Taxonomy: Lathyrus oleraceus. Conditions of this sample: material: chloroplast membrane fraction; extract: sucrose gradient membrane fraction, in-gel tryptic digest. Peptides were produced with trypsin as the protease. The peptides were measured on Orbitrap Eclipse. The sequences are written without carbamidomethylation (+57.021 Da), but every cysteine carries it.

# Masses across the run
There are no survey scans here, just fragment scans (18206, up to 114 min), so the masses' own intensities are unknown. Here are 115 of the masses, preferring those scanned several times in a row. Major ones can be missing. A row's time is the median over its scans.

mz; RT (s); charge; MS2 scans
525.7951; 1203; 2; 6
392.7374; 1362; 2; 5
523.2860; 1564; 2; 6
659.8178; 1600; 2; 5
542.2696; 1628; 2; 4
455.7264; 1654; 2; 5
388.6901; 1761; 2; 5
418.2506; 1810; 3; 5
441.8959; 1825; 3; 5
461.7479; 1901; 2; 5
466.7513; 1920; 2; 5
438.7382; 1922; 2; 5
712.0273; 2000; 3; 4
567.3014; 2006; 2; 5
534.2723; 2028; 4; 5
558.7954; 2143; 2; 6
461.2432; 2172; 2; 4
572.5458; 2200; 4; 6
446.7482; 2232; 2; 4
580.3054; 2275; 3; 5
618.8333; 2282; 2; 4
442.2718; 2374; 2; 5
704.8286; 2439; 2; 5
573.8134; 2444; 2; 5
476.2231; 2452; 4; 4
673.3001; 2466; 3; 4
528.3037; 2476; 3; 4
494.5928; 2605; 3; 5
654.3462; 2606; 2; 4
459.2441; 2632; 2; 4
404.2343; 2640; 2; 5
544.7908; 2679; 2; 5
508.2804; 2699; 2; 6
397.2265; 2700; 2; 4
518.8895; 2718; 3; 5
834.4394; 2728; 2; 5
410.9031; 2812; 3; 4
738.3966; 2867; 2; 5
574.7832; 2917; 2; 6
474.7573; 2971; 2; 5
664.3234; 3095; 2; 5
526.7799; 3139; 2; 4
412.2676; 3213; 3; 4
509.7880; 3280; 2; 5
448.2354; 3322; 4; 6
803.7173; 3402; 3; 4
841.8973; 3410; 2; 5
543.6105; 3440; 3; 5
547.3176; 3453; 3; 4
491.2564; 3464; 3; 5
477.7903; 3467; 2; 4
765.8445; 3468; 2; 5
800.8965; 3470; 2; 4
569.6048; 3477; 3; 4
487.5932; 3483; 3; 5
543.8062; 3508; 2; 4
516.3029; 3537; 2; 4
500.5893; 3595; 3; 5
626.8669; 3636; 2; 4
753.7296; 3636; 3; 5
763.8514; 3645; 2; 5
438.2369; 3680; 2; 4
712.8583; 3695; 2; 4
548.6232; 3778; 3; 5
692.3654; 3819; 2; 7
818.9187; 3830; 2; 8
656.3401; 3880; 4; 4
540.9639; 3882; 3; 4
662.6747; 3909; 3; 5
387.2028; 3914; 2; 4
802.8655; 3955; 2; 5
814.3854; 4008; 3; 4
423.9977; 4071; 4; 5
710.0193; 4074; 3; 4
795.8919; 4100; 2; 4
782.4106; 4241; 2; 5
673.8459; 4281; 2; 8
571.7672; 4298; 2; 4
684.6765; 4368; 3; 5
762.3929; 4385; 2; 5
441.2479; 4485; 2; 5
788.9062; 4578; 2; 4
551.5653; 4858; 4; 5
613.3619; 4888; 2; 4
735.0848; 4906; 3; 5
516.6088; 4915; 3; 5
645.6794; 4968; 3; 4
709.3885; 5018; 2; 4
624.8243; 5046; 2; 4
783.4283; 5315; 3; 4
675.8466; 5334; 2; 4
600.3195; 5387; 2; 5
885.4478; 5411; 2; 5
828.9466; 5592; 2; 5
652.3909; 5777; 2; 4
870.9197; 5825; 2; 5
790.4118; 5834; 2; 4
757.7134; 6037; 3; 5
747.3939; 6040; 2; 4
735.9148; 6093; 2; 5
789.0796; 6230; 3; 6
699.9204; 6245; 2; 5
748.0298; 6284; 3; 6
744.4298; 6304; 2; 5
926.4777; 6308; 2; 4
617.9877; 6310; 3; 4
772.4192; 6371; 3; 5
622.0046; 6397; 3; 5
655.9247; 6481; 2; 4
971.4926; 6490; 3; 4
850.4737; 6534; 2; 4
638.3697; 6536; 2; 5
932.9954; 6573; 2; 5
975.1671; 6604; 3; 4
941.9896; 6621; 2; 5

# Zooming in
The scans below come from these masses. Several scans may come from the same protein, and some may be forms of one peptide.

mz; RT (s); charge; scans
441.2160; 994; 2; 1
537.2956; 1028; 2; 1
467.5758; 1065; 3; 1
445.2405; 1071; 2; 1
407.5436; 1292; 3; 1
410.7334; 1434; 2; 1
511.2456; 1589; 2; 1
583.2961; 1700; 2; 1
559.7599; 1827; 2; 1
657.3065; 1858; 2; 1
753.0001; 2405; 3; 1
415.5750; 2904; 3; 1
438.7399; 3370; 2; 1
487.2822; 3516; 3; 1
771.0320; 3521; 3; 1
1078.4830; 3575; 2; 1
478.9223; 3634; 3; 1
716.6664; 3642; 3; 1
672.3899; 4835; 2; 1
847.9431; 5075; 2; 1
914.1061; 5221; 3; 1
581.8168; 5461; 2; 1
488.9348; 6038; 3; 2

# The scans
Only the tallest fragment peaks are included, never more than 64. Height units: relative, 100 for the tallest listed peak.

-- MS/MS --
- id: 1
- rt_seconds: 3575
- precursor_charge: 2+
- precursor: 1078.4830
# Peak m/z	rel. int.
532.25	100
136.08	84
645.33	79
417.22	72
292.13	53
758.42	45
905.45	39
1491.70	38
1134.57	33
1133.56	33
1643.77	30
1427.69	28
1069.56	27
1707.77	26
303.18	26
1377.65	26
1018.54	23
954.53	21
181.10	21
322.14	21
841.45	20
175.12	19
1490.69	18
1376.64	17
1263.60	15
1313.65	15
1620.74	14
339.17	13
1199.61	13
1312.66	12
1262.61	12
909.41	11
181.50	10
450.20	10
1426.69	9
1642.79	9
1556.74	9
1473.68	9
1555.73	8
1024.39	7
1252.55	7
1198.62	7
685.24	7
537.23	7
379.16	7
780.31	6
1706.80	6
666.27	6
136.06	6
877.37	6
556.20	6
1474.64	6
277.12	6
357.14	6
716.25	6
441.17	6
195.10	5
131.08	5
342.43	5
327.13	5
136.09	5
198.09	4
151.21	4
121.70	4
Annotation: {"175.12": "y1", "303.18": "y3", "417.22": "y4", "532.25": "y5", "645.33": "y6", "758.42": "y7", "905.45": "y8", "1018.54": "y9", "1133.56": "y10", "1262.61": "y11", "1376.64": "y12", "1490.69": "y13", "322.14": "b3", "450.20": "b4", "537.23": "b5", "666.27": "b6", "780.31": "b7", "841.45": "y8-CH4SO", "954.53": "y9-CH4SO", "1069.56": "y10-CH4SO", "1312.66": "y12-CH4SO", "1426.69": "y13-CH4SO", "1473.68": "y13-NH3", "1555.73": "y14-CH4SO", "909.41": "y16-NH3^2", "131.08": "a2", "292.13": "internal-YQ", "379.16": "internal-YQS", "136.08": "Imm-Y", "1134.57": "y10 13C", "1263.60": "y11 13C", "1313.65": "y12-CH4SO 13C", "1377.65": "y12 13C", "1556.74": "y14-CH4SO 13C"}
Candidates, best first: {"SAYQSENNEDLM[+15.9949]IIDNGAR": 0.99}
From: LETM1-like protein (KIW84_062264, A0A9D4W7Y5)

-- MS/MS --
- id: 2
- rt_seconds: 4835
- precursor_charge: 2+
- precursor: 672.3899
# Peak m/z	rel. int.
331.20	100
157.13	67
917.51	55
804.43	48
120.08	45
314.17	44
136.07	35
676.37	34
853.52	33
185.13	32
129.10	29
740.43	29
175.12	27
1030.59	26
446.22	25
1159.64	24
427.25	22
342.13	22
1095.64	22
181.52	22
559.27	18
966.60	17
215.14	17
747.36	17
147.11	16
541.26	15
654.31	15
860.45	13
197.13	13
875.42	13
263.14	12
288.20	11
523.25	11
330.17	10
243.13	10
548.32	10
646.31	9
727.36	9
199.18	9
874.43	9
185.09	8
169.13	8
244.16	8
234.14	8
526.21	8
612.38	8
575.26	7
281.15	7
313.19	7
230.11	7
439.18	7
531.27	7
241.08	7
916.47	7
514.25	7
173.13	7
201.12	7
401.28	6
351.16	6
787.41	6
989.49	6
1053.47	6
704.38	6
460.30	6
Annotation: {"175.12": "y1", "288.20": "y2", "401.28": "y3", "548.32": "y4", "676.37": "y5", "804.43": "y6", "917.51": "y7", "1030.59": "y8", "1159.64": "y9", "185.13": "b2", "314.17": "b3", "427.25": "b4", "612.38": "y5-CH4SO", "740.43": "y6-CH4SO", "787.41": "y6-NH3", "853.52": "y7-CH4SO", "966.60": "y8-CH4SO", "1095.64": "y9-CH4SO", "157.13": "a2"}
Candidates, best first: {"AIEILQQM[+15.9949]LLR": 0.99}
From: Uncharacterized protein (KIW84_061836, A0A9D5A506)

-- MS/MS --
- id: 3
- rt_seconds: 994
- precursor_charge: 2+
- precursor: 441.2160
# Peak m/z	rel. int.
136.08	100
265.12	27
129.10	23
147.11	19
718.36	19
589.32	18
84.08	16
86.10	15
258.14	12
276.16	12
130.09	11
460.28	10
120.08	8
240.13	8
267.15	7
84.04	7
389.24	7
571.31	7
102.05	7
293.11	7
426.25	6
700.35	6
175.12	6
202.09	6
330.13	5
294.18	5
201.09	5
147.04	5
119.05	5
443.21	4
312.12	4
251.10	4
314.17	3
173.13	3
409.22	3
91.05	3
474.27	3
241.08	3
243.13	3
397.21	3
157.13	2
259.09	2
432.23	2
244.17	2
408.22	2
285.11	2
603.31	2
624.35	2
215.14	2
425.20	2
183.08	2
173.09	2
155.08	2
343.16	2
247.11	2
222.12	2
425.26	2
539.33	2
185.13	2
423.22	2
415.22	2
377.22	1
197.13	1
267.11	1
Annotation: {"147.11": "y1", "276.16": "y2", "389.24": "y3", "460.28": "y4", "589.32": "y5", "718.36": "y6", "293.11": "b2", "129.10": "y1-H2O", "130.09": "y1-NH3", "258.14": "y2-H2O", "571.31": "y5-H2O", "700.35": "y6-H2O", "265.12": "a2", "157.13": "internal-AL-CO", "173.09": "internal-EA-CO", "183.08": "internal-EA-H2O", "185.13": "internal-AL", "201.09": "internal-EA", "215.14": "internal-LE-CO", "241.08": "internal-EE-H2O", "243.13": "internal-LE", "259.09": "internal-EE", "312.12": "internal-EEA-H2O", "314.17": "internal-EAL", "330.13": "internal-EEA", "443.21": "internal-EEAL", "84.04": "Imm-E-H2O", "84.08": "Imm-K-NH3", "86.10": "Imm-L/I", "102.05": "Imm-E", "136.08": "Imm-Y"}
Candidates, best first: {"YEEALEK": 0.99}
From: Uroporphyrin-III C-methyltransferase (KIW84_071672, A0A9D4VL64)

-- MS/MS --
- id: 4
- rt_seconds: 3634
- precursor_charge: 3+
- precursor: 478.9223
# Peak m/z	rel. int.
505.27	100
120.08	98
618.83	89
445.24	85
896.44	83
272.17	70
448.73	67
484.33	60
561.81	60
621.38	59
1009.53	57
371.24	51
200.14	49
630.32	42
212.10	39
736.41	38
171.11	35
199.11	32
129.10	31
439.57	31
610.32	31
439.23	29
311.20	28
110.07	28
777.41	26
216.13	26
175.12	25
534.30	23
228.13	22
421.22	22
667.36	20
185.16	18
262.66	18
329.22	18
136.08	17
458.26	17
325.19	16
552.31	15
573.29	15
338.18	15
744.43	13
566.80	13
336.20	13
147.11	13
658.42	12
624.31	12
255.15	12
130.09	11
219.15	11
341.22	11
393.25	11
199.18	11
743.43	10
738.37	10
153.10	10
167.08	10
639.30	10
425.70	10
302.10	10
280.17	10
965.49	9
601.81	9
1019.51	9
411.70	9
Annotation: {"175.12": "y1", "272.17": "y2", "371.24": "y3", "484.33": "y4", "621.38": "y5", "311.20": "y5^2", "736.41": "y6", "896.44": "y7", "448.73": "y7^2", "1009.53": "y8", "505.27": "y8^2", "561.81": "y9^2", "618.83": "y10^2", "667.36": "y11^2", "445.24": "y11^3", "199.11": "b2", "255.15": "y2-NH3", "610.32": "y10-NH3^2", "573.29": "b10-H2O^2", "171.11": "a2", "200.14": "internal-NL-CO", "212.10": "internal-PN", "228.13": "internal-NL", "325.19": "internal-PNL", "341.22": "internal-NLL", "110.07": "Imm-H"}
Candidates, best first: {"TPNLLCDHLVPR": 0.99}
From: mTERF protein (KIW84_014278, A0A9D5BMN8)

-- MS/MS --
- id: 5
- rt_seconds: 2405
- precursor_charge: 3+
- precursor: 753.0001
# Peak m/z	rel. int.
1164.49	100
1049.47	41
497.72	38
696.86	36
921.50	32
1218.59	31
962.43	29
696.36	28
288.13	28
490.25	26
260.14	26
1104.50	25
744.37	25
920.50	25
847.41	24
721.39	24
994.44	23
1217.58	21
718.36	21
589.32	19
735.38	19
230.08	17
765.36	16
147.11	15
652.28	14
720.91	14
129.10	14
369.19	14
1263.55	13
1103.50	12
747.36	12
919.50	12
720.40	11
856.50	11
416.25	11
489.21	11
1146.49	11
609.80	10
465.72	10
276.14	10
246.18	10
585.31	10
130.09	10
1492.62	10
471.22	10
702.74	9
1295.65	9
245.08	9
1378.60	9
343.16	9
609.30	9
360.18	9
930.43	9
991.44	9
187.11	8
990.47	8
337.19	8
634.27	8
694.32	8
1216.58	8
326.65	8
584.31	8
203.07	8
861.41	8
Annotation: {"147.11": "y1", "246.18": "y2", "490.25": "y4", "589.32": "y5", "718.36": "y6", "847.41": "y7", "962.43": "y8", "1049.47": "y9", "1164.49": "y10", "1263.55": "y11", "1378.60": "y12", "1492.62": "y13", "991.44": "y17^2", "276.14": "b2", "652.28": "b5", "326.65": "b5^2", "765.36": "b6", "994.44": "b8", "497.72": "b8^2", "129.10": "y1-H2O", "130.09": "y1-NH3", "1146.49": "y10-H2O", "634.27": "b5-H2O", "930.43": "b8-CH4SO", "489.21": "b8-NH3^2", "203.07": "internal-DS", "230.08": "internal-ND", "245.08": "internal-DE", "343.16": "internal-IND"}
Candidates, best first: {"M[+15.9949]KQM[+15.9949]TINDVDSDEEVDEVK": 0.99}
From: LETM1-like protein (KIW84_062264, A0A9D4W7Y5)

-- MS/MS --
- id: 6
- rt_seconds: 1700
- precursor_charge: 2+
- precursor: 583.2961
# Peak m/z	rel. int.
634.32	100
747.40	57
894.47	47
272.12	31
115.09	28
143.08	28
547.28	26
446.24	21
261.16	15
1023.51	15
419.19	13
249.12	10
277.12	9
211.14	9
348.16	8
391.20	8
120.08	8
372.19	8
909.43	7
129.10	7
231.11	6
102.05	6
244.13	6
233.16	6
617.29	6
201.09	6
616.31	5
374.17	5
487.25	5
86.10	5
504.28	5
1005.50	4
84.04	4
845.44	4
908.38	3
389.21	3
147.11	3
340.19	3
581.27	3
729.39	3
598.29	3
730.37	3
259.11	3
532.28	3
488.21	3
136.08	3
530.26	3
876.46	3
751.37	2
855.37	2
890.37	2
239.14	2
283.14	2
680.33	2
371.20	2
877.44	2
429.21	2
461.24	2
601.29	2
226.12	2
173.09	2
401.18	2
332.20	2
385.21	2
Annotation: {"147.11": "y1", "261.16": "y2", "389.21": "y3", "446.24": "y4", "547.28": "y5", "634.32": "y6", "747.40": "y7", "894.47": "y8", "1023.51": "y9", "143.08": "b2", "272.12": "b3", "419.19": "b4", "532.28": "b5", "129.10": "y1-H2O", "371.20": "y3-H2O", "372.19": "y3-NH3", "429.21": "y4-NH3", "530.26": "y5-NH3", "616.31": "y6-H2O", "617.29": "y6-NH3", "729.39": "y7-H2O", "730.37": "y7-NH3", "876.46": "y8-H2O", "877.44": "y8-NH3", "1005.50": "y9-H2O", "401.18": "b4-H2O", "601.29": "b6-H2O", "115.09": "a2", "244.13": "a3", "391.20": "a4", "504.28": "a5", "173.09": "internal-AE-CO", "201.09": "internal-AE", "249.12": "internal-EF-CO", "259.11": "internal-EF-H2O", "277.12": "internal-EF", "348.16": "internal-AEF", "374.17": "internal-STGQ", "461.24": "internal-AEFL", "84.04": "Imm-E-H2O", "86.10": "Imm-L/I", "102.05": "Imm-E", "120.08": "Imm-F"}
Candidates, best first: {"AAEFLSTGQNK": 0.99}
From: LETM1-like protein (KIW84_062264, A0A9D4W7Y5)

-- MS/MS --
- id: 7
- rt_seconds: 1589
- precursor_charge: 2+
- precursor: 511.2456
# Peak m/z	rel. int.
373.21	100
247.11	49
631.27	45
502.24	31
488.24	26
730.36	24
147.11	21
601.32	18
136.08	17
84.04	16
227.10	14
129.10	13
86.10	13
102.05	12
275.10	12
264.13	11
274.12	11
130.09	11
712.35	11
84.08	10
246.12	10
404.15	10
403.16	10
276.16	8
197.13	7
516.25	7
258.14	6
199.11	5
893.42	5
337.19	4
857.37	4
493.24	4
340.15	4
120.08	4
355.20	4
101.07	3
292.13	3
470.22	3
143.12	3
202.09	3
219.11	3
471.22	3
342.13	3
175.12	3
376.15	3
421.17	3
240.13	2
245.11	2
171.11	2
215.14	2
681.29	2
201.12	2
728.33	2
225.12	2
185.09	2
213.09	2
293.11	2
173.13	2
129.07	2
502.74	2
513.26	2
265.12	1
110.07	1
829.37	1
Annotation: {"147.11": "y1", "276.16": "y2", "373.21": "y3", "488.24": "y4", "601.32": "y5", "730.36": "y6", "893.42": "y7", "292.13": "b2", "421.17": "b3", "129.10": "y1-H2O", "130.09": "y1-NH3", "258.14": "y2-H2O", "355.20": "y3-H2O", "470.22": "y4-H2O", "712.35": "y6-H2O", "274.12": "b2-H2O", "275.10": "b2-NH3", "403.16": "b3-H2O", "404.15": "b3-NH3", "516.25": "b4-H2O", "631.27": "b5-H2O", "857.37": "b7-H2O", "101.07": "a1", "264.13": "a2", "502.24": "prec-H2O^2", "502.74": "prec-NH3^2", "185.09": "internal-DP-CO", "199.11": "internal-PE-CO", "213.09": "internal-DP", "227.10": "internal-PE", "265.12": "internal-YE-CO", "293.11": "internal-YE", "342.13": "internal-DPE", "84.04": "Imm-E-H2O", "84.08": "Imm-K-NH3", "86.10": "Imm-L/I", "102.05": "Imm-E", "136.08": "Imm-Y"}
Candidates, best first: {"QYEIDPEK": 0.99}
From: Uncharacterized protein (KIW84_054628, A0A9D4WTL2)

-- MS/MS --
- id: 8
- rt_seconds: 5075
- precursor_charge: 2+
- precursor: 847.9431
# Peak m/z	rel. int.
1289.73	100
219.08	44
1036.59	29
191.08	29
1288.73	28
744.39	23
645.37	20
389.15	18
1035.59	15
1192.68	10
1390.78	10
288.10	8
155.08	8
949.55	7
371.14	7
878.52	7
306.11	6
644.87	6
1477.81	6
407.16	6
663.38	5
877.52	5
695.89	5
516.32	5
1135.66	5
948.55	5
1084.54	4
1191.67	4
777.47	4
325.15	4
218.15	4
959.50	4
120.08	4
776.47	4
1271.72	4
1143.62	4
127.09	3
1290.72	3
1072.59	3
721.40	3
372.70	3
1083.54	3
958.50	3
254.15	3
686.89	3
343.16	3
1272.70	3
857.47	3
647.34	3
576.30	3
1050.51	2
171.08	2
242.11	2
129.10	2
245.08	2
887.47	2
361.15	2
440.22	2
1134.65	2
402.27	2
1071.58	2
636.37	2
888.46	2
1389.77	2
Annotation: {"218.15": "y2", "402.27": "y4", "516.32": "y5", "663.38": "y6", "776.47": "y7", "877.52": "y8", "948.55": "y9", "1035.59": "y10", "1134.65": "y11", "1191.67": "y12", "1288.73": "y13", "644.87": "y13^2", "1389.77": "y14", "219.08": "b2", "306.11": "b3", "407.16": "b4", "129.10": "y1-H2O", "155.08": "b2-CH4SO", "242.11": "b3-CH4SO", "288.10": "b3-H2O", "343.16": "b4-CH4SO", "389.15": "b4-H2O", "440.22": "b5-CH4SO", "191.08": "a2", "254.15": "internal-PGV", "120.08": "Imm-F"}
Candidates, best first: {"M[+15.9949]ASTPGVSATLFNALAK": 0.99}
From: Bifunctional aspartokinase/homoserine dehydrogenase 1 (KIW84_071920, A0A9D4ZWH6)

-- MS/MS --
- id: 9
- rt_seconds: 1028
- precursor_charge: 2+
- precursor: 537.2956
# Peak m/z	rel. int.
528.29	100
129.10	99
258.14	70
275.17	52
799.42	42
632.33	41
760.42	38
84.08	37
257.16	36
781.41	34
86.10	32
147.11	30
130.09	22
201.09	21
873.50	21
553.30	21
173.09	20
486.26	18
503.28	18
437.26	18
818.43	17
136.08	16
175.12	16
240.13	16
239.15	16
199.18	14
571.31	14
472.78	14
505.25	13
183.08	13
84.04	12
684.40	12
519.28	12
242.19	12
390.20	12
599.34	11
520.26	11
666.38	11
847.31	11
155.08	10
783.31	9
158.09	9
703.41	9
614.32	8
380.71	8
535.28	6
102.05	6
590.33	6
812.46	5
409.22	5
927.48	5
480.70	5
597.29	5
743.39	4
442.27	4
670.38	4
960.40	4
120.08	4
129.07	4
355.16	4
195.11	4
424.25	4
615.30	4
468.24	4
Annotation: {"147.11": "y1", "275.17": "y2", "390.20": "y3", "503.28": "y4", "632.33": "y5", "760.42": "y6", "380.71": "y6^2", "873.50": "y7", "437.26": "y7^2", "472.78": "y8^2", "201.09": "b2", "442.27": "b4", "571.31": "b5", "684.40": "b6", "799.42": "b7", "927.48": "b8", "129.10": "y1-H2O", "130.09": "y1-NH3", "257.16": "y2-H2O", "258.14": "y2-NH3", "486.26": "y4-NH3", "614.32": "y5-H2O", "615.30": "y5-NH3", "743.39": "y6-NH3", "183.08": "b2-H2O", "424.25": "b4-H2O", "553.30": "b5-H2O", "666.38": "b6-H2O", "781.41": "b7-H2O", "102.05": "a1", "173.09": "a2", "528.29": "prec-H2O^2", "242.19": "internal-LK", "84.04": "Imm-E-H2O", "84.08": "Imm-K-NH3", "86.10": "Imm-L/I"}
Candidates, best first: {"EALKELDQK": 0.99}
From: Uncharacterized protein (KIW84_054628, A0A9D4WTL2)
Likely interfering peptide: VRDISIQSR (2+), giving y1 175.12, y5 590.33, y6 703.41, b7 812.46, y7 818.43

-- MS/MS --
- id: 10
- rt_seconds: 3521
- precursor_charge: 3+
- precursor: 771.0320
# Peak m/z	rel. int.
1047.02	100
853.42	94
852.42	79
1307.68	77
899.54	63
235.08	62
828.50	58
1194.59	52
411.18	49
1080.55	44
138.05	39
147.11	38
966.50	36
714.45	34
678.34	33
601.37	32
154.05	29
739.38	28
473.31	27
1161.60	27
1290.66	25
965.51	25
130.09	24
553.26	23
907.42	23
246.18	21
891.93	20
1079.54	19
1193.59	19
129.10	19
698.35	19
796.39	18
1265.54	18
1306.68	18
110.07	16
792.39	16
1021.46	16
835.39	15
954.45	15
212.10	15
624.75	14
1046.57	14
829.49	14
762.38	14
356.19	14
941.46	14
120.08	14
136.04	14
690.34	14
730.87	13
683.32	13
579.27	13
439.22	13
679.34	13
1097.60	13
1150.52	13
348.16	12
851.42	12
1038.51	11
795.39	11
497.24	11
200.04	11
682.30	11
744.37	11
Annotation: {"147.11": "y1", "246.18": "y2", "473.31": "y4", "601.37": "y5", "714.45": "y6", "828.50": "y7", "899.54": "y8", "1046.57": "y9", "1161.60": "y10", "1290.66": "y11", "411.18": "b3", "579.27": "b5", "678.34": "b6", "792.39": "b7", "907.42": "b8", "1021.46": "b9", "1150.52": "b10", "1265.54": "b11", "129.10": "y1-H2O", "130.09": "y1-NH3", "1097.60": "y10-CH4SO", "624.75": "b11-NH3^2", "356.19": "internal-NLQ", "497.24": "internal-PAVND", "110.07": "Imm-H"}
Candidates, best first: {"ICHPAVNDNEDM[+15.9949]ANLQNLVK": 0.99}
From: Bifunctional aspartokinase/homoserine dehydrogenase 1 (KIW84_071920, A0A9D4ZWH6)

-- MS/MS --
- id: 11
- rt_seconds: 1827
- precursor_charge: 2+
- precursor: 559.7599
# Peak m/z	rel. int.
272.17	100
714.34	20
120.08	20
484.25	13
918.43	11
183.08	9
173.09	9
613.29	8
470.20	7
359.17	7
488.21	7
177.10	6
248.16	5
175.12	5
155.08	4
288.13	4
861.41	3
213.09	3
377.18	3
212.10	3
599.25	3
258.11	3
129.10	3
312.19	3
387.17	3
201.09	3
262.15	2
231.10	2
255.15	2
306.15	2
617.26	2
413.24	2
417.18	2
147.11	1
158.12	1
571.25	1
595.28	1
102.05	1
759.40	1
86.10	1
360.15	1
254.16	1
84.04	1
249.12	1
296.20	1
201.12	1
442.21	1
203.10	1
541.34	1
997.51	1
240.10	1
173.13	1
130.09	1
Annotation: {"175.12": "y1", "272.17": "y2", "484.25": "y4", "613.29": "y5", "714.34": "y6", "861.41": "y7", "918.43": "y8", "201.09": "b2", "258.11": "b3", "254.16": "y2-H2O", "255.15": "y2-NH3", "595.28": "y5-H2O", "183.08": "b2-H2O", "240.10": "b3-H2O", "387.17": "b4-H2O", "488.21": "b5-H2O", "617.26": "b6-H2O", "102.05": "a1", "173.09": "a2", "203.10": "internal-TE-CO", "213.09": "internal-PD", "231.10": "internal-TE", "249.12": "internal-FT", "288.13": "internal-GFT-H2O", "306.15": "internal-GFT", "377.18": "internal-AGFT", "84.04": "Imm-E-H2O", "120.08": "Imm-F"}
Candidates, best first: {"EAGFTEPDPR": 0.99}
From: Bifunctional aspartokinase/homoserine dehydrogenase 1 (KIW84_071920, A0A9D4ZWH6)

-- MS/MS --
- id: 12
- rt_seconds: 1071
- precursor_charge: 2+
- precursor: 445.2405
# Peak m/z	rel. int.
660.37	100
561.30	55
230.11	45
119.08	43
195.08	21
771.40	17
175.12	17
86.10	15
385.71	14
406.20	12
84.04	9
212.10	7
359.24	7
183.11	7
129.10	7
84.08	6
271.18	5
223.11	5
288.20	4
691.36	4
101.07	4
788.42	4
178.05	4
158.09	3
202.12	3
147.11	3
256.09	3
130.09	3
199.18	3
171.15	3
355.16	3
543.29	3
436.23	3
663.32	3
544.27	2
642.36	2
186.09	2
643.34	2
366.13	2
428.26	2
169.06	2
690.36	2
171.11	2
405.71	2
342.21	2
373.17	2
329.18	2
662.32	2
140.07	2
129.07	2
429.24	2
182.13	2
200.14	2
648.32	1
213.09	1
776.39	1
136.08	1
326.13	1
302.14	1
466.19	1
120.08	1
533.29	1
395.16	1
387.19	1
Annotation: {"175.12": "y1", "288.20": "y2", "359.24": "y3", "561.30": "y5", "660.37": "y6", "788.42": "y7", "230.11": "b2", "329.18": "b3", "158.09": "y1-NH3", "271.18": "y2-NH3", "342.21": "y3-NH3", "428.26": "y4-H2O", "429.24": "y4-NH3", "543.29": "y5-H2O", "544.27": "y5-NH3", "642.36": "y6-H2O", "643.34": "y6-NH3", "771.40": "y7-NH3", "385.71": "y7-H2O^2", "212.10": "b2-H2O", "213.09": "b2-NH3", "202.12": "a2", "302.14": "internal-VDS", "373.17": "internal-VDSA", "387.19": "internal-DSAL", "84.04": "Imm-Q-NH3", "86.10": "Imm-L/I", "101.07": "Imm-Q"}
Candidates, best first: {"TQVDSALR": 0.99}
From: Uncharacterized protein (KIW84_058005, A0A9D4X4T1)

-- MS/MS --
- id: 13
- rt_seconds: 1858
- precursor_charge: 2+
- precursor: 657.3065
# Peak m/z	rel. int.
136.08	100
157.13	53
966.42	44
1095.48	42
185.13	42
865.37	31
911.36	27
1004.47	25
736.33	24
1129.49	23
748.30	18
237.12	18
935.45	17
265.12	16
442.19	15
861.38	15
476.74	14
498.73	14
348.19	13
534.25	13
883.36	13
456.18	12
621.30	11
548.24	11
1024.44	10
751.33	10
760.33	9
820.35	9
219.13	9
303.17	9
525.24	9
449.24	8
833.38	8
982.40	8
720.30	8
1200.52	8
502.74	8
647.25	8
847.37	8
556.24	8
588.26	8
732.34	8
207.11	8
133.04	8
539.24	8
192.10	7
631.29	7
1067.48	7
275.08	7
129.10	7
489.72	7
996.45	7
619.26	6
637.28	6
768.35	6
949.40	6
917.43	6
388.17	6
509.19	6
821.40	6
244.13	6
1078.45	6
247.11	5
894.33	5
Annotation: {"219.13": "y2", "621.30": "y5", "736.33": "y6", "865.37": "y7", "966.42": "y8", "1129.49": "y9", "1200.52": "y10", "185.13": "b2", "348.19": "b3", "449.24": "b4", "821.40": "b7", "935.45": "b8", "1095.48": "b9", "548.24": "b9^2", "847.37": "y7-H2O", "949.40": "y8-NH3", "556.24": "y9-H2O^2", "917.43": "b8-H2O", "1078.45": "b9-NH3", "539.24": "b9-H2O^2", "157.13": "a2", "1067.48": "a9", "237.12": "internal-YT-CO", "244.13": "internal-DK", "247.11": "internal-YT-H2O", "265.12": "internal-YT", "275.08": "internal-NC", "388.17": "internal-NCI", "509.19": "internal-YTED", "133.04": "Imm-C(cam)", "136.08": "Imm-Y"}
Candidates, best first: {"LAYTEDKNCIS": 0.99}
From: mTERF protein (KIW84_014278, A0A9D5BMN8)

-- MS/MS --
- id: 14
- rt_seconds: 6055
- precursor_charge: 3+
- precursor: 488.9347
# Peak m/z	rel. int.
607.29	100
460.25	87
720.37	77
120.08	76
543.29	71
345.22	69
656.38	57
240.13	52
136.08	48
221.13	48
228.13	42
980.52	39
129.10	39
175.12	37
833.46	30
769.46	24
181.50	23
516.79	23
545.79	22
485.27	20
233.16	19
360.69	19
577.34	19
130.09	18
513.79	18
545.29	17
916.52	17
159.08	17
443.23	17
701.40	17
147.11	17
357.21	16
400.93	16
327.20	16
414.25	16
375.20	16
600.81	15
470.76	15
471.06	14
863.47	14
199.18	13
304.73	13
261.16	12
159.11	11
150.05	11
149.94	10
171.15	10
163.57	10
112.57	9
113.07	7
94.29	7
Annotation: {"175.12": "y1", "345.22": "y3", "460.25": "y4", "607.29": "y5", "720.37": "y6", "360.69": "y6^2", "833.46": "y7", "980.52": "y8", "159.08": "b2", "357.21": "b4", "485.27": "b5", "443.23": "y4-NH3", "543.29": "y5-CH4SO", "656.38": "y6-CH4SO", "769.46": "y7-CH4SO", "240.13": "b3-H2O", "228.13": "internal-VQ", "327.20": "internal-VVQ", "375.20": "internal-VQF", "120.08": "Imm-F"}
Candidates, best first: {"ASVVQFLLM[+15.9949]N[+0.9840]GLR": 0.99}
From: mTERF protein (KIW84_014278, A0A9D5BMN8)

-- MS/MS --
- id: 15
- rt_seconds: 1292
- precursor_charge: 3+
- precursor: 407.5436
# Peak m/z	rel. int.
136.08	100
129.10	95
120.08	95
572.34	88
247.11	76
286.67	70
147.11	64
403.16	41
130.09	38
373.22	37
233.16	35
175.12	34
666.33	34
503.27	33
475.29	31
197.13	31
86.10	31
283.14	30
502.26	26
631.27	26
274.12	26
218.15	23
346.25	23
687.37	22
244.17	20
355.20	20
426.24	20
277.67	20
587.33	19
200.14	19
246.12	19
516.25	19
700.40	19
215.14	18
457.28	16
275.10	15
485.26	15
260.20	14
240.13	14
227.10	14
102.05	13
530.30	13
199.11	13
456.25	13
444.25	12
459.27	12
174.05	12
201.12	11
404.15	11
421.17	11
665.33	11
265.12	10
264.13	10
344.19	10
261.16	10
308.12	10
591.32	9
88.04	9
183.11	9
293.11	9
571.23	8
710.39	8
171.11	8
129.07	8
Relative to scan 7, this peptide measures about 199.13 Da heavier. The peaks in common include scan 7's b3 and y1. Moved by the same mass: that scan's y2 to 475.29 (y4 here), y3 to 572.34 (y5 here), y4 to 687.37 (y6 here).
Annotation: {"147.11": "y1", "218.15": "y2", "346.25": "y3", "475.29": "y4", "572.34": "y5", "286.67": "y5^2", "687.37": "y6", "344.19": "y6^2", "421.17": "b3", "129.10": "y1-H2O", "130.09": "y1-NH3", "200.14": "y2-H2O", "201.12": "y2-NH3", "457.28": "y4-H2O", "277.67": "y5-H2O^2", "456.25": "y8-H2O^2", "274.12": "b2-H2O", "275.10": "b2-NH3", "403.16": "b3-H2O", "404.15": "b3-NH3", "516.25": "b4-H2O", "631.27": "b5-H2O", "264.13": "a2", "199.11": "internal-PE-CO", "227.10": "internal-PE", "265.12": "internal-YE-CO", "293.11": "internal-YE", "355.20": "internal-PEK", "426.24": "internal-PEKA", "86.10": "Imm-L/I", "88.04": "Imm-D", "102.05": "Imm-E", "136.08": "Imm-Y"}
Candidates, best first: {"QYEIDPEKAK": 0.99}
From: Uncharacterized protein (KIW84_054628, A0A9D4WTL2)

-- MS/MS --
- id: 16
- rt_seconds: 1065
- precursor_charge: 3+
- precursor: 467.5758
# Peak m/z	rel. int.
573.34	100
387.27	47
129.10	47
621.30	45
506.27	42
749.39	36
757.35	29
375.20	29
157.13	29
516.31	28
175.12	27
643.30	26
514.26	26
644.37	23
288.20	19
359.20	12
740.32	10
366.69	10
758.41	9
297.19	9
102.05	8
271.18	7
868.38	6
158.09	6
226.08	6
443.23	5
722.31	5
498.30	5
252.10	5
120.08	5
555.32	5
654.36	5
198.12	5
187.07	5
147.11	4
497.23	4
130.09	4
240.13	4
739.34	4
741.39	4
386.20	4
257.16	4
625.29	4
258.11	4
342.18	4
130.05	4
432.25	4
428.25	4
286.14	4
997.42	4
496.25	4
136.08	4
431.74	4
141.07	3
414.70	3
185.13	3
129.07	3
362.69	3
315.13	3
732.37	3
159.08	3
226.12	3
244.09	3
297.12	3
Annotation: {"175.12": "y1", "288.20": "y2", "387.27": "y3", "516.31": "y4", "573.34": "y5", "644.37": "y6", "758.41": "y7", "257.16": "b2", "386.20": "b3", "443.23": "b4", "514.26": "b5", "643.30": "b6", "757.35": "b7", "414.70": "b8^2", "158.09": "y1-NH3", "271.18": "y2-NH3", "498.30": "y4-H2O", "555.32": "y5-H2O", "741.39": "y7-NH3", "240.13": "b2-NH3", "120.08": "b2-H2O^2", "496.25": "b5-H2O", "497.23": "b5-NH3", "625.29": "b6-H2O", "739.34": "b7-H2O", "740.32": "b7-NH3", "868.38": "b9-NH3", "997.42": "b10-NH3", "129.07": "internal-GA", "159.08": "internal-EG-CO", "187.07": "internal-EG", "226.08": "internal-EN-H2O", "244.09": "internal-EN", "258.11": "internal-QE", "286.14": "internal-GEV", "297.12": "internal-QEG-H2O", "315.13": "internal-QEG", "102.05": "Imm-E"}
Candidates, best first: {"KQEGAENAGEVLR": 0.99}
From: Bifunctional aspartokinase/homoserine dehydrogenase 1 (KIW84_071920, A0A9D4ZWH6)

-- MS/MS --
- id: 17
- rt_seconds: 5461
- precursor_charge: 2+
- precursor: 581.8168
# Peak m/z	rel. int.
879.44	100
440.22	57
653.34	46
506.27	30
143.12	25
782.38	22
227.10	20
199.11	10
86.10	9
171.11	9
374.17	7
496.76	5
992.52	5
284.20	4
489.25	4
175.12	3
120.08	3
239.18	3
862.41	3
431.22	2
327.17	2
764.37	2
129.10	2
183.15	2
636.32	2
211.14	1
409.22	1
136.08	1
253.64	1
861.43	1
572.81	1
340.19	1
Annotation: {"175.12": "y1", "409.22": "y3", "506.27": "y4", "653.34": "y5", "327.17": "y5^2", "782.38": "y6", "879.44": "y7", "440.22": "y7^2", "992.52": "y8", "496.76": "y8^2", "171.11": "b2", "284.20": "b3", "489.25": "y4-NH3", "636.32": "y5-NH3", "764.37": "y6-H2O", "861.43": "y7-H2O", "862.41": "y7-NH3", "431.22": "y7-H2O^2", "143.12": "a2", "572.81": "prec-H2O^2", "183.15": "internal-LP-CO", "199.11": "internal-PE-CO", "211.14": "internal-LP", "227.10": "internal-PE", "340.19": "internal-LPE", "374.17": "internal-PEF", "86.10": "Imm-L/I", "120.08": "Imm-F"}
Candidates, best first: {"GILPEFPSFR": 0.99}
From: Uncharacterized protein (KIW84_061836, A0A9D5A506)

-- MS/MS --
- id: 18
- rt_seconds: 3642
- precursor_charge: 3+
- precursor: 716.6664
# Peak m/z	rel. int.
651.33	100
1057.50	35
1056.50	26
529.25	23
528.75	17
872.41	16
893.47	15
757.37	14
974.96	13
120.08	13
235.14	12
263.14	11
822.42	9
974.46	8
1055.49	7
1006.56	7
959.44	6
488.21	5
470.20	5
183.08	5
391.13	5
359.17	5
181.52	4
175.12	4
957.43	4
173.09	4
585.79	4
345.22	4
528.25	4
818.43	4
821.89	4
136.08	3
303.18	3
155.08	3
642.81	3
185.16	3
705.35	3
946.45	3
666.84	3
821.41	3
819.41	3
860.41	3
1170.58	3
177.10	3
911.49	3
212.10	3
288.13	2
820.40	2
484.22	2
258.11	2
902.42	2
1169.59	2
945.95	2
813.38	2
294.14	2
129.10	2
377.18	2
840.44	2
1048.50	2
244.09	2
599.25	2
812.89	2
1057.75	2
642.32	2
Annotation: {"175.12": "y1", "345.22": "y3", "705.35": "y7", "818.43": "y8", "1048.50": "y10", "651.33": "y12^2", "757.37": "y14^2", "821.89": "y15^2", "872.41": "y16^2", "945.95": "y17^2", "974.46": "y18^2", "258.11": "b3", "642.32": "y12-H2O^2", "642.81": "y12-NH3^2", "812.89": "y15-H2O^2", "183.08": "b2-H2O", "488.21": "b5-H2O", "173.09": "a2", "377.18": "internal-AGFT", "484.22": "internal-DPRD", "120.08": "Imm-F", "813.38": "y15-H2O^2 13C", "946.45": "y17^2 13C", "974.96": "y18^2 13C"}
Candidates, best first: {"EAGFTEPDPRDDLSGTDVAR": 0.99}
From: Bifunctional aspartokinase/homoserine dehydrogenase 1 (KIW84_071920, A0A9D4ZWH6)

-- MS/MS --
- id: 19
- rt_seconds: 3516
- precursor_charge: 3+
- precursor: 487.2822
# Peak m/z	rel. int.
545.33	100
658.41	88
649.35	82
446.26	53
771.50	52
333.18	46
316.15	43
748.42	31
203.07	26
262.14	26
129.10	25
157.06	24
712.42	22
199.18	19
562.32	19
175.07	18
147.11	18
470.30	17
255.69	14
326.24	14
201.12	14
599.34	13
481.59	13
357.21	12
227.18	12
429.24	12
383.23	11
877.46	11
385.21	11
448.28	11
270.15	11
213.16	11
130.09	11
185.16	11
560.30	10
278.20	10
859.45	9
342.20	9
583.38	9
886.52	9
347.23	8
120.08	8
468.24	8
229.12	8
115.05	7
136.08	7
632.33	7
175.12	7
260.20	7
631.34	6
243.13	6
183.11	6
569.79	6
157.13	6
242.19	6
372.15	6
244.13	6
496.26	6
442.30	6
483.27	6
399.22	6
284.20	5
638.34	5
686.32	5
Annotation: {"147.11": "y1", "260.20": "y2", "347.23": "y3", "448.28": "y4", "562.32": "y5", "649.35": "y6", "748.42": "y7", "877.46": "y8", "242.19": "b2", "357.21": "b3", "470.30": "b4", "583.38": "b5", "712.42": "b6", "129.10": "y1-H2O", "130.09": "y1-NH3", "631.34": "y6-H2O", "632.33": "y6-NH3", "859.45": "y8-H2O", "442.30": "a4", "316.15": "internal-EVS", "342.20": "internal-DIL", "429.24": "internal-LEVS"}
Candidates, best first: {"LKDILEVSNTSLK": 0.99}
From: Phosphotransferase (KIW84_070475, A0A9D4VGX1)

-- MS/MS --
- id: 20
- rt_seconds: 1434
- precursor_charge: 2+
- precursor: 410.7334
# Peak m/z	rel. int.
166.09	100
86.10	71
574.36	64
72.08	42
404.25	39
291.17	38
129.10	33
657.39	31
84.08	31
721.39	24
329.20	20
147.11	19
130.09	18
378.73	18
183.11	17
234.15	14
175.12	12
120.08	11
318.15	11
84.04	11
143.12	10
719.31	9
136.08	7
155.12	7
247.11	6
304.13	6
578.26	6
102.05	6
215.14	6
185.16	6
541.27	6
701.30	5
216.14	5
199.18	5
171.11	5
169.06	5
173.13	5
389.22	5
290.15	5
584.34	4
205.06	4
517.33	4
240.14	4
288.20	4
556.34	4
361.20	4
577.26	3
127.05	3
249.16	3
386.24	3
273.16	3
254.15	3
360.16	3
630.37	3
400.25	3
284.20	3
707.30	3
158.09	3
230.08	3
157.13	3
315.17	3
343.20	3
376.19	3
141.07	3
Annotation: {"147.11": "y1", "234.15": "y2", "291.17": "y3", "404.25": "y4", "517.33": "y5", "574.36": "y6", "721.39": "y7", "361.20": "y7^2", "247.11": "b2", "304.13": "b3", "129.10": "y1-H2O", "130.09": "y1-NH3", "216.14": "y2-H2O", "273.16": "y3-H2O", "386.24": "y4-H2O", "556.34": "y6-H2O", "657.39": "y7-CH4SO", "329.20": "y7-CH4SO^2", "183.11": "b2-CH4SO", "240.14": "b3-CH4SO", "378.73": "prec-CH4SO^2", "143.12": "internal-GI-CO", "171.11": "internal-GI", "205.06": "internal-M[+15.9949]G", "284.20": "internal-GIL", "318.15": "internal-M[+15.9949]GI", "72.08": "Imm-V", "84.08": "Imm-K-NH3", "86.10": "Imm-L/I"}
Candidates, best first: {"VM[+15.9949]GILGSK": 0.99}
From: Bifunctional aspartokinase/homoserine dehydrogenase 1 (KIW84_071920, A0A9D4ZWH6)

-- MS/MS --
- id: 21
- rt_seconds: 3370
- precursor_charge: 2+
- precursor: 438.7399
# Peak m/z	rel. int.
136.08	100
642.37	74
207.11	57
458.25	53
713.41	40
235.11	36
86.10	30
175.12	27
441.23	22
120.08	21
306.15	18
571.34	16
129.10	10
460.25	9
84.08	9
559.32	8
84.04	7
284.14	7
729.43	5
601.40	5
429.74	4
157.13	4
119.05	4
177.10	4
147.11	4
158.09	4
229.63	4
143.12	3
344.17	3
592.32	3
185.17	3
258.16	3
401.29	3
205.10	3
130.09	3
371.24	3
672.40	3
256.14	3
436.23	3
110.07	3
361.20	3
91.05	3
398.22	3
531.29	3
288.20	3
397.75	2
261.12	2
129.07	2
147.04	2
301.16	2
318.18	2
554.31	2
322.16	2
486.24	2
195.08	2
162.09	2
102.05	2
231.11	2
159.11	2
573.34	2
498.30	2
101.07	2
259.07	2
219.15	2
Annotation: {"175.12": "y1", "361.20": "y2", "458.25": "y3", "571.34": "y4", "642.37": "y5", "713.41": "y6", "235.11": "b2", "306.15": "b3", "158.09": "y1-NH3", "344.17": "y2-NH3", "441.23": "y3-NH3", "554.31": "y4-NH3", "207.11": "a2", "256.14": "internal-PW-CO", "284.14": "internal-PW", "86.10": "Imm-L/I", "136.08": "Imm-Y"}
Candidates, best first: {"YAALPWR": 0.99}
From: NADP-dependent oxidoreductase domain-containing protein (KIW84_055380, A0A9D4X078)

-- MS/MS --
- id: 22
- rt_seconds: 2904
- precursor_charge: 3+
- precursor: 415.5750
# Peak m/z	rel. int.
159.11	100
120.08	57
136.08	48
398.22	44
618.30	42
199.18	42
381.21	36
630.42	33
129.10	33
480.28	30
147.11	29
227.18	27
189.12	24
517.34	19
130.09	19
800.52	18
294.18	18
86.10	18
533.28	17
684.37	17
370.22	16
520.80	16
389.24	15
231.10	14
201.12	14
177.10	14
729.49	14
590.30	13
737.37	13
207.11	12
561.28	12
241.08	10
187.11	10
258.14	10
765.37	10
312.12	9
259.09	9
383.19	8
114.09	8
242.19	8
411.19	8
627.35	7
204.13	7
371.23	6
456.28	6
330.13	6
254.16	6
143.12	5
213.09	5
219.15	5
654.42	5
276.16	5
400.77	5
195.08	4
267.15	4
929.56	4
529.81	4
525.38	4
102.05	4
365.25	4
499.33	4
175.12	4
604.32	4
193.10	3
Annotation: {"147.11": "y1", "276.16": "y2", "389.24": "y3", "517.34": "y4", "630.42": "y5", "729.49": "y6", "365.25": "y6^2", "800.52": "y7", "400.77": "y7^2", "929.56": "y8", "529.81": "y9^2", "187.11": "b2", "129.10": "y1-H2O", "130.09": "y1-NH3", "258.14": "y2-H2O", "371.23": "y3-H2O", "499.33": "y4-H2O", "456.28": "y8-H2O^2", "520.80": "y9-H2O^2", "159.11": "a2", "312.12": "internal-EEA-H2O", "330.13": "internal-EEA", "86.10": "Imm-L/I", "102.05": "Imm-E"}
Candidates, best first: {"SVEEAVIKLEK": 0.99}
From: LETM1-like protein (KIW84_062264, A0A9D4W7Y5)
Likely interfering peptide: RPSGYGFVSFK (3+), giving b2 254.16, y2 294.18, y3 381.21, b4 398.22, y4 480.28, b5 561.28, b6 618.30, y5 627.35, y6 684.37, b7 765.37

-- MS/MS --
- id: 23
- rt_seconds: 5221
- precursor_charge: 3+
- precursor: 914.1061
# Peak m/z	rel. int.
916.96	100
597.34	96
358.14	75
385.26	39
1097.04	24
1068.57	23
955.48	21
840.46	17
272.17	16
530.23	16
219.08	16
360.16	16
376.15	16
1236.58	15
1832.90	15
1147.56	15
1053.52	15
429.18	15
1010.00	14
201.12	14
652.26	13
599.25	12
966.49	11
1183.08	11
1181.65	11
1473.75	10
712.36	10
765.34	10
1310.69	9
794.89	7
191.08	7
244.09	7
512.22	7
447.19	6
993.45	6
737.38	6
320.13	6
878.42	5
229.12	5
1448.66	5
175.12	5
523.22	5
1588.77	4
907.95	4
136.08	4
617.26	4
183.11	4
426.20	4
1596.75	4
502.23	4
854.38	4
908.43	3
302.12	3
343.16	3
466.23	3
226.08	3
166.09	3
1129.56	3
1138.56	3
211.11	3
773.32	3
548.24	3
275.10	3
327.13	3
Annotation: {"175.12": "y1", "272.17": "y2", "385.26": "y3", "597.34": "y5", "712.36": "y6", "840.46": "y7", "955.48": "y8", "1068.57": "y9", "1181.65": "y10", "1310.69": "y11", "1473.75": "y12", "737.38": "y12^2", "1588.77": "y13", "794.89": "y13^2", "1832.90": "y15", "916.96": "y15^2", "966.49": "y16^2", "1010.00": "y17^2", "1053.52": "y18^2", "1097.04": "y19^2", "1147.56": "y20^2", "1183.08": "y21^2", "229.12": "b2", "376.15": "b3", "447.19": "b4", "548.24": "b5", "907.95": "y15-H2O^2", "1138.56": "y20-H2O^2", "211.11": "b2-H2O", "358.14": "b3-H2O", "429.18": "b4-H2O", "530.23": "b5-H2O", "617.26": "b6-H2O", "201.12": "a2", "908.43": "prec-NH3^3", "191.08": "internal-M[+15.9949]A-CO", "219.08": "internal-M[+15.9949]A", "302.12": "internal-M[+15.9949]AT-H2O", "320.13": "internal-M[+15.9949]AT", "360.16": "internal-PFD", "523.22": "internal-PFDY", "652.26": "internal-PFDYE", "765.34": "internal-PFDYEI", "136.08": "Imm-Y"}
Candidates, best first: {"EVM[+15.9949]ATSSSVPFDYEILDKDPDIPR": 0.99}
From: Protein kinase domain-containing protein (KIW84_060781, A0A9D4W3U7)

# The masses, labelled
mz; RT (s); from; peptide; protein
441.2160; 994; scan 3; YEEALEK; Uroporphyrin-III C-methyltransferase (A0A9D4VL64)
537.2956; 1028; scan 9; EALKELDQK; Uncharacterized protein (A0A9D4WTL2)
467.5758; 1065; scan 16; KQEGAENAGEVLR; Bifunctional aspartokinase/homoserine dehydrogenase 1 (A0A9D4ZWH6)
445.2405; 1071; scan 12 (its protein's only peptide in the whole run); TQVDSALR; Uncharacterized protein (A0A9D4X4T1) (rests on one peptide)
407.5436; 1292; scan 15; QYEIDPEKAK; Uncharacterized protein (A0A9D4WTL2)
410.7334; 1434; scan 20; VM[+15.9949]GILGSK; Bifunctional aspartokinase/homoserine dehydrogenase 1 (A0A9D4ZWH6)
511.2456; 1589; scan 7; QYEIDPEK; Uncharacterized protein (A0A9D4WTL2)
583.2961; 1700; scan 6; AAEFLSTGQNK; LETM1-like protein (A0A9D4W7Y5)
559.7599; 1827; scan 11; EAGFTEPDPR; Bifunctional aspartokinase/homoserine dehydrogenase 1 (A0A9D4ZWH6)
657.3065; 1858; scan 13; LAYTEDKNCIS; mTERF protein (A0A9D5BMN8)
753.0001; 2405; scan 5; M[+15.9949]KQM[+15.9949]TINDVDSDEEVDEVK; LETM1-like protein (A0A9D4W7Y5)
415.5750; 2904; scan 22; SVEEAVIKLEK; LETM1-like protein (A0A9D4W7Y5)
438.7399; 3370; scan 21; YAALPWR; NADP-dependent oxidoreductase domain-containing protein (A0A9D4X078)
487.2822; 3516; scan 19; LKDILEVSNTSLK; Phosphotransferase (A0A9D4VGX1)
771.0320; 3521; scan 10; ICHPAVNDNEDM[+15.9949]ANLQNLVK; Bifunctional aspartokinase/homoserine dehydrogenase 1 (A0A9D4ZWH6)
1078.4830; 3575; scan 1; SAYQSENNEDLM[+15.9949]IIDNGAR; LETM1-like protein (A0A9D4W7Y5)
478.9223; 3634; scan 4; TPNLLCDHLVPR; mTERF protein (A0A9D5BMN8)
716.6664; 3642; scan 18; EAGFTEPDPRDDLSGTDVAR; Bifunctional aspartokinase/homoserine dehydrogenase 1 (A0A9D4ZWH6)
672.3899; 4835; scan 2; AIEILQQM[+15.9949]LLR; Uncharacterized protein (A0A9D5A506)
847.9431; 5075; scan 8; M[+15.9949]ASTPGVSATLFNALAK; Bifunctional aspartokinase/homoserine dehydrogenase 1 (A0A9D4ZWH6)
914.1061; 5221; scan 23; EVM[+15.9949]ATSSSVPFDYEILDKDPDIPR; Protein kinase domain-containing protein (A0A9D4W3U7)
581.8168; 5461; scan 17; GILPEFPSFR; Uncharacterized protein (A0A9D5A506)
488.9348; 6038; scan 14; ASVVQFLLM[+15.9949]N[+0.9840]GLR; mTERF protein (A0A9D5BMN8)

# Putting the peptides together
- Scans 1, 5, 6 and 22: 4 peptides of LETM1-like protein (KIW84_062264, A0A9D4W7Y5). These scans cover residues 519-529, 576-586, 741-759 and 887-905 of its 905 residues.
- Scans 2 and 17: 2 peptides of Uncharacterized protein (KIW84_061836, A0A9D5A506). These scans cover residues 367-377 and 694-703 of its 767 residues.
- Scans 4, 13 and 14: 3 peptides of mTERF protein (KIW84_014278, A0A9D5BMN8). These scans cover residues 168-179, 318-330 and 372-382 of its 382 residues.
- Scans 7, 9 and 15: 3 peptides of Uncharacterized protein (KIW84_054628, A0A9D4WTL2). These scans cover residues 51-69 of its 139 residues.
- Scans 8, 10, 11, 16, 18 and 20: 6 peptides of Bifunctional aspartokinase/homoserine dehydrogenase 1 (KIW84_071920, A0A9D4ZWH6). These scans cover residues 380-399, 498-514, 593-600, 756-775 and 826-838 of its 916 residues.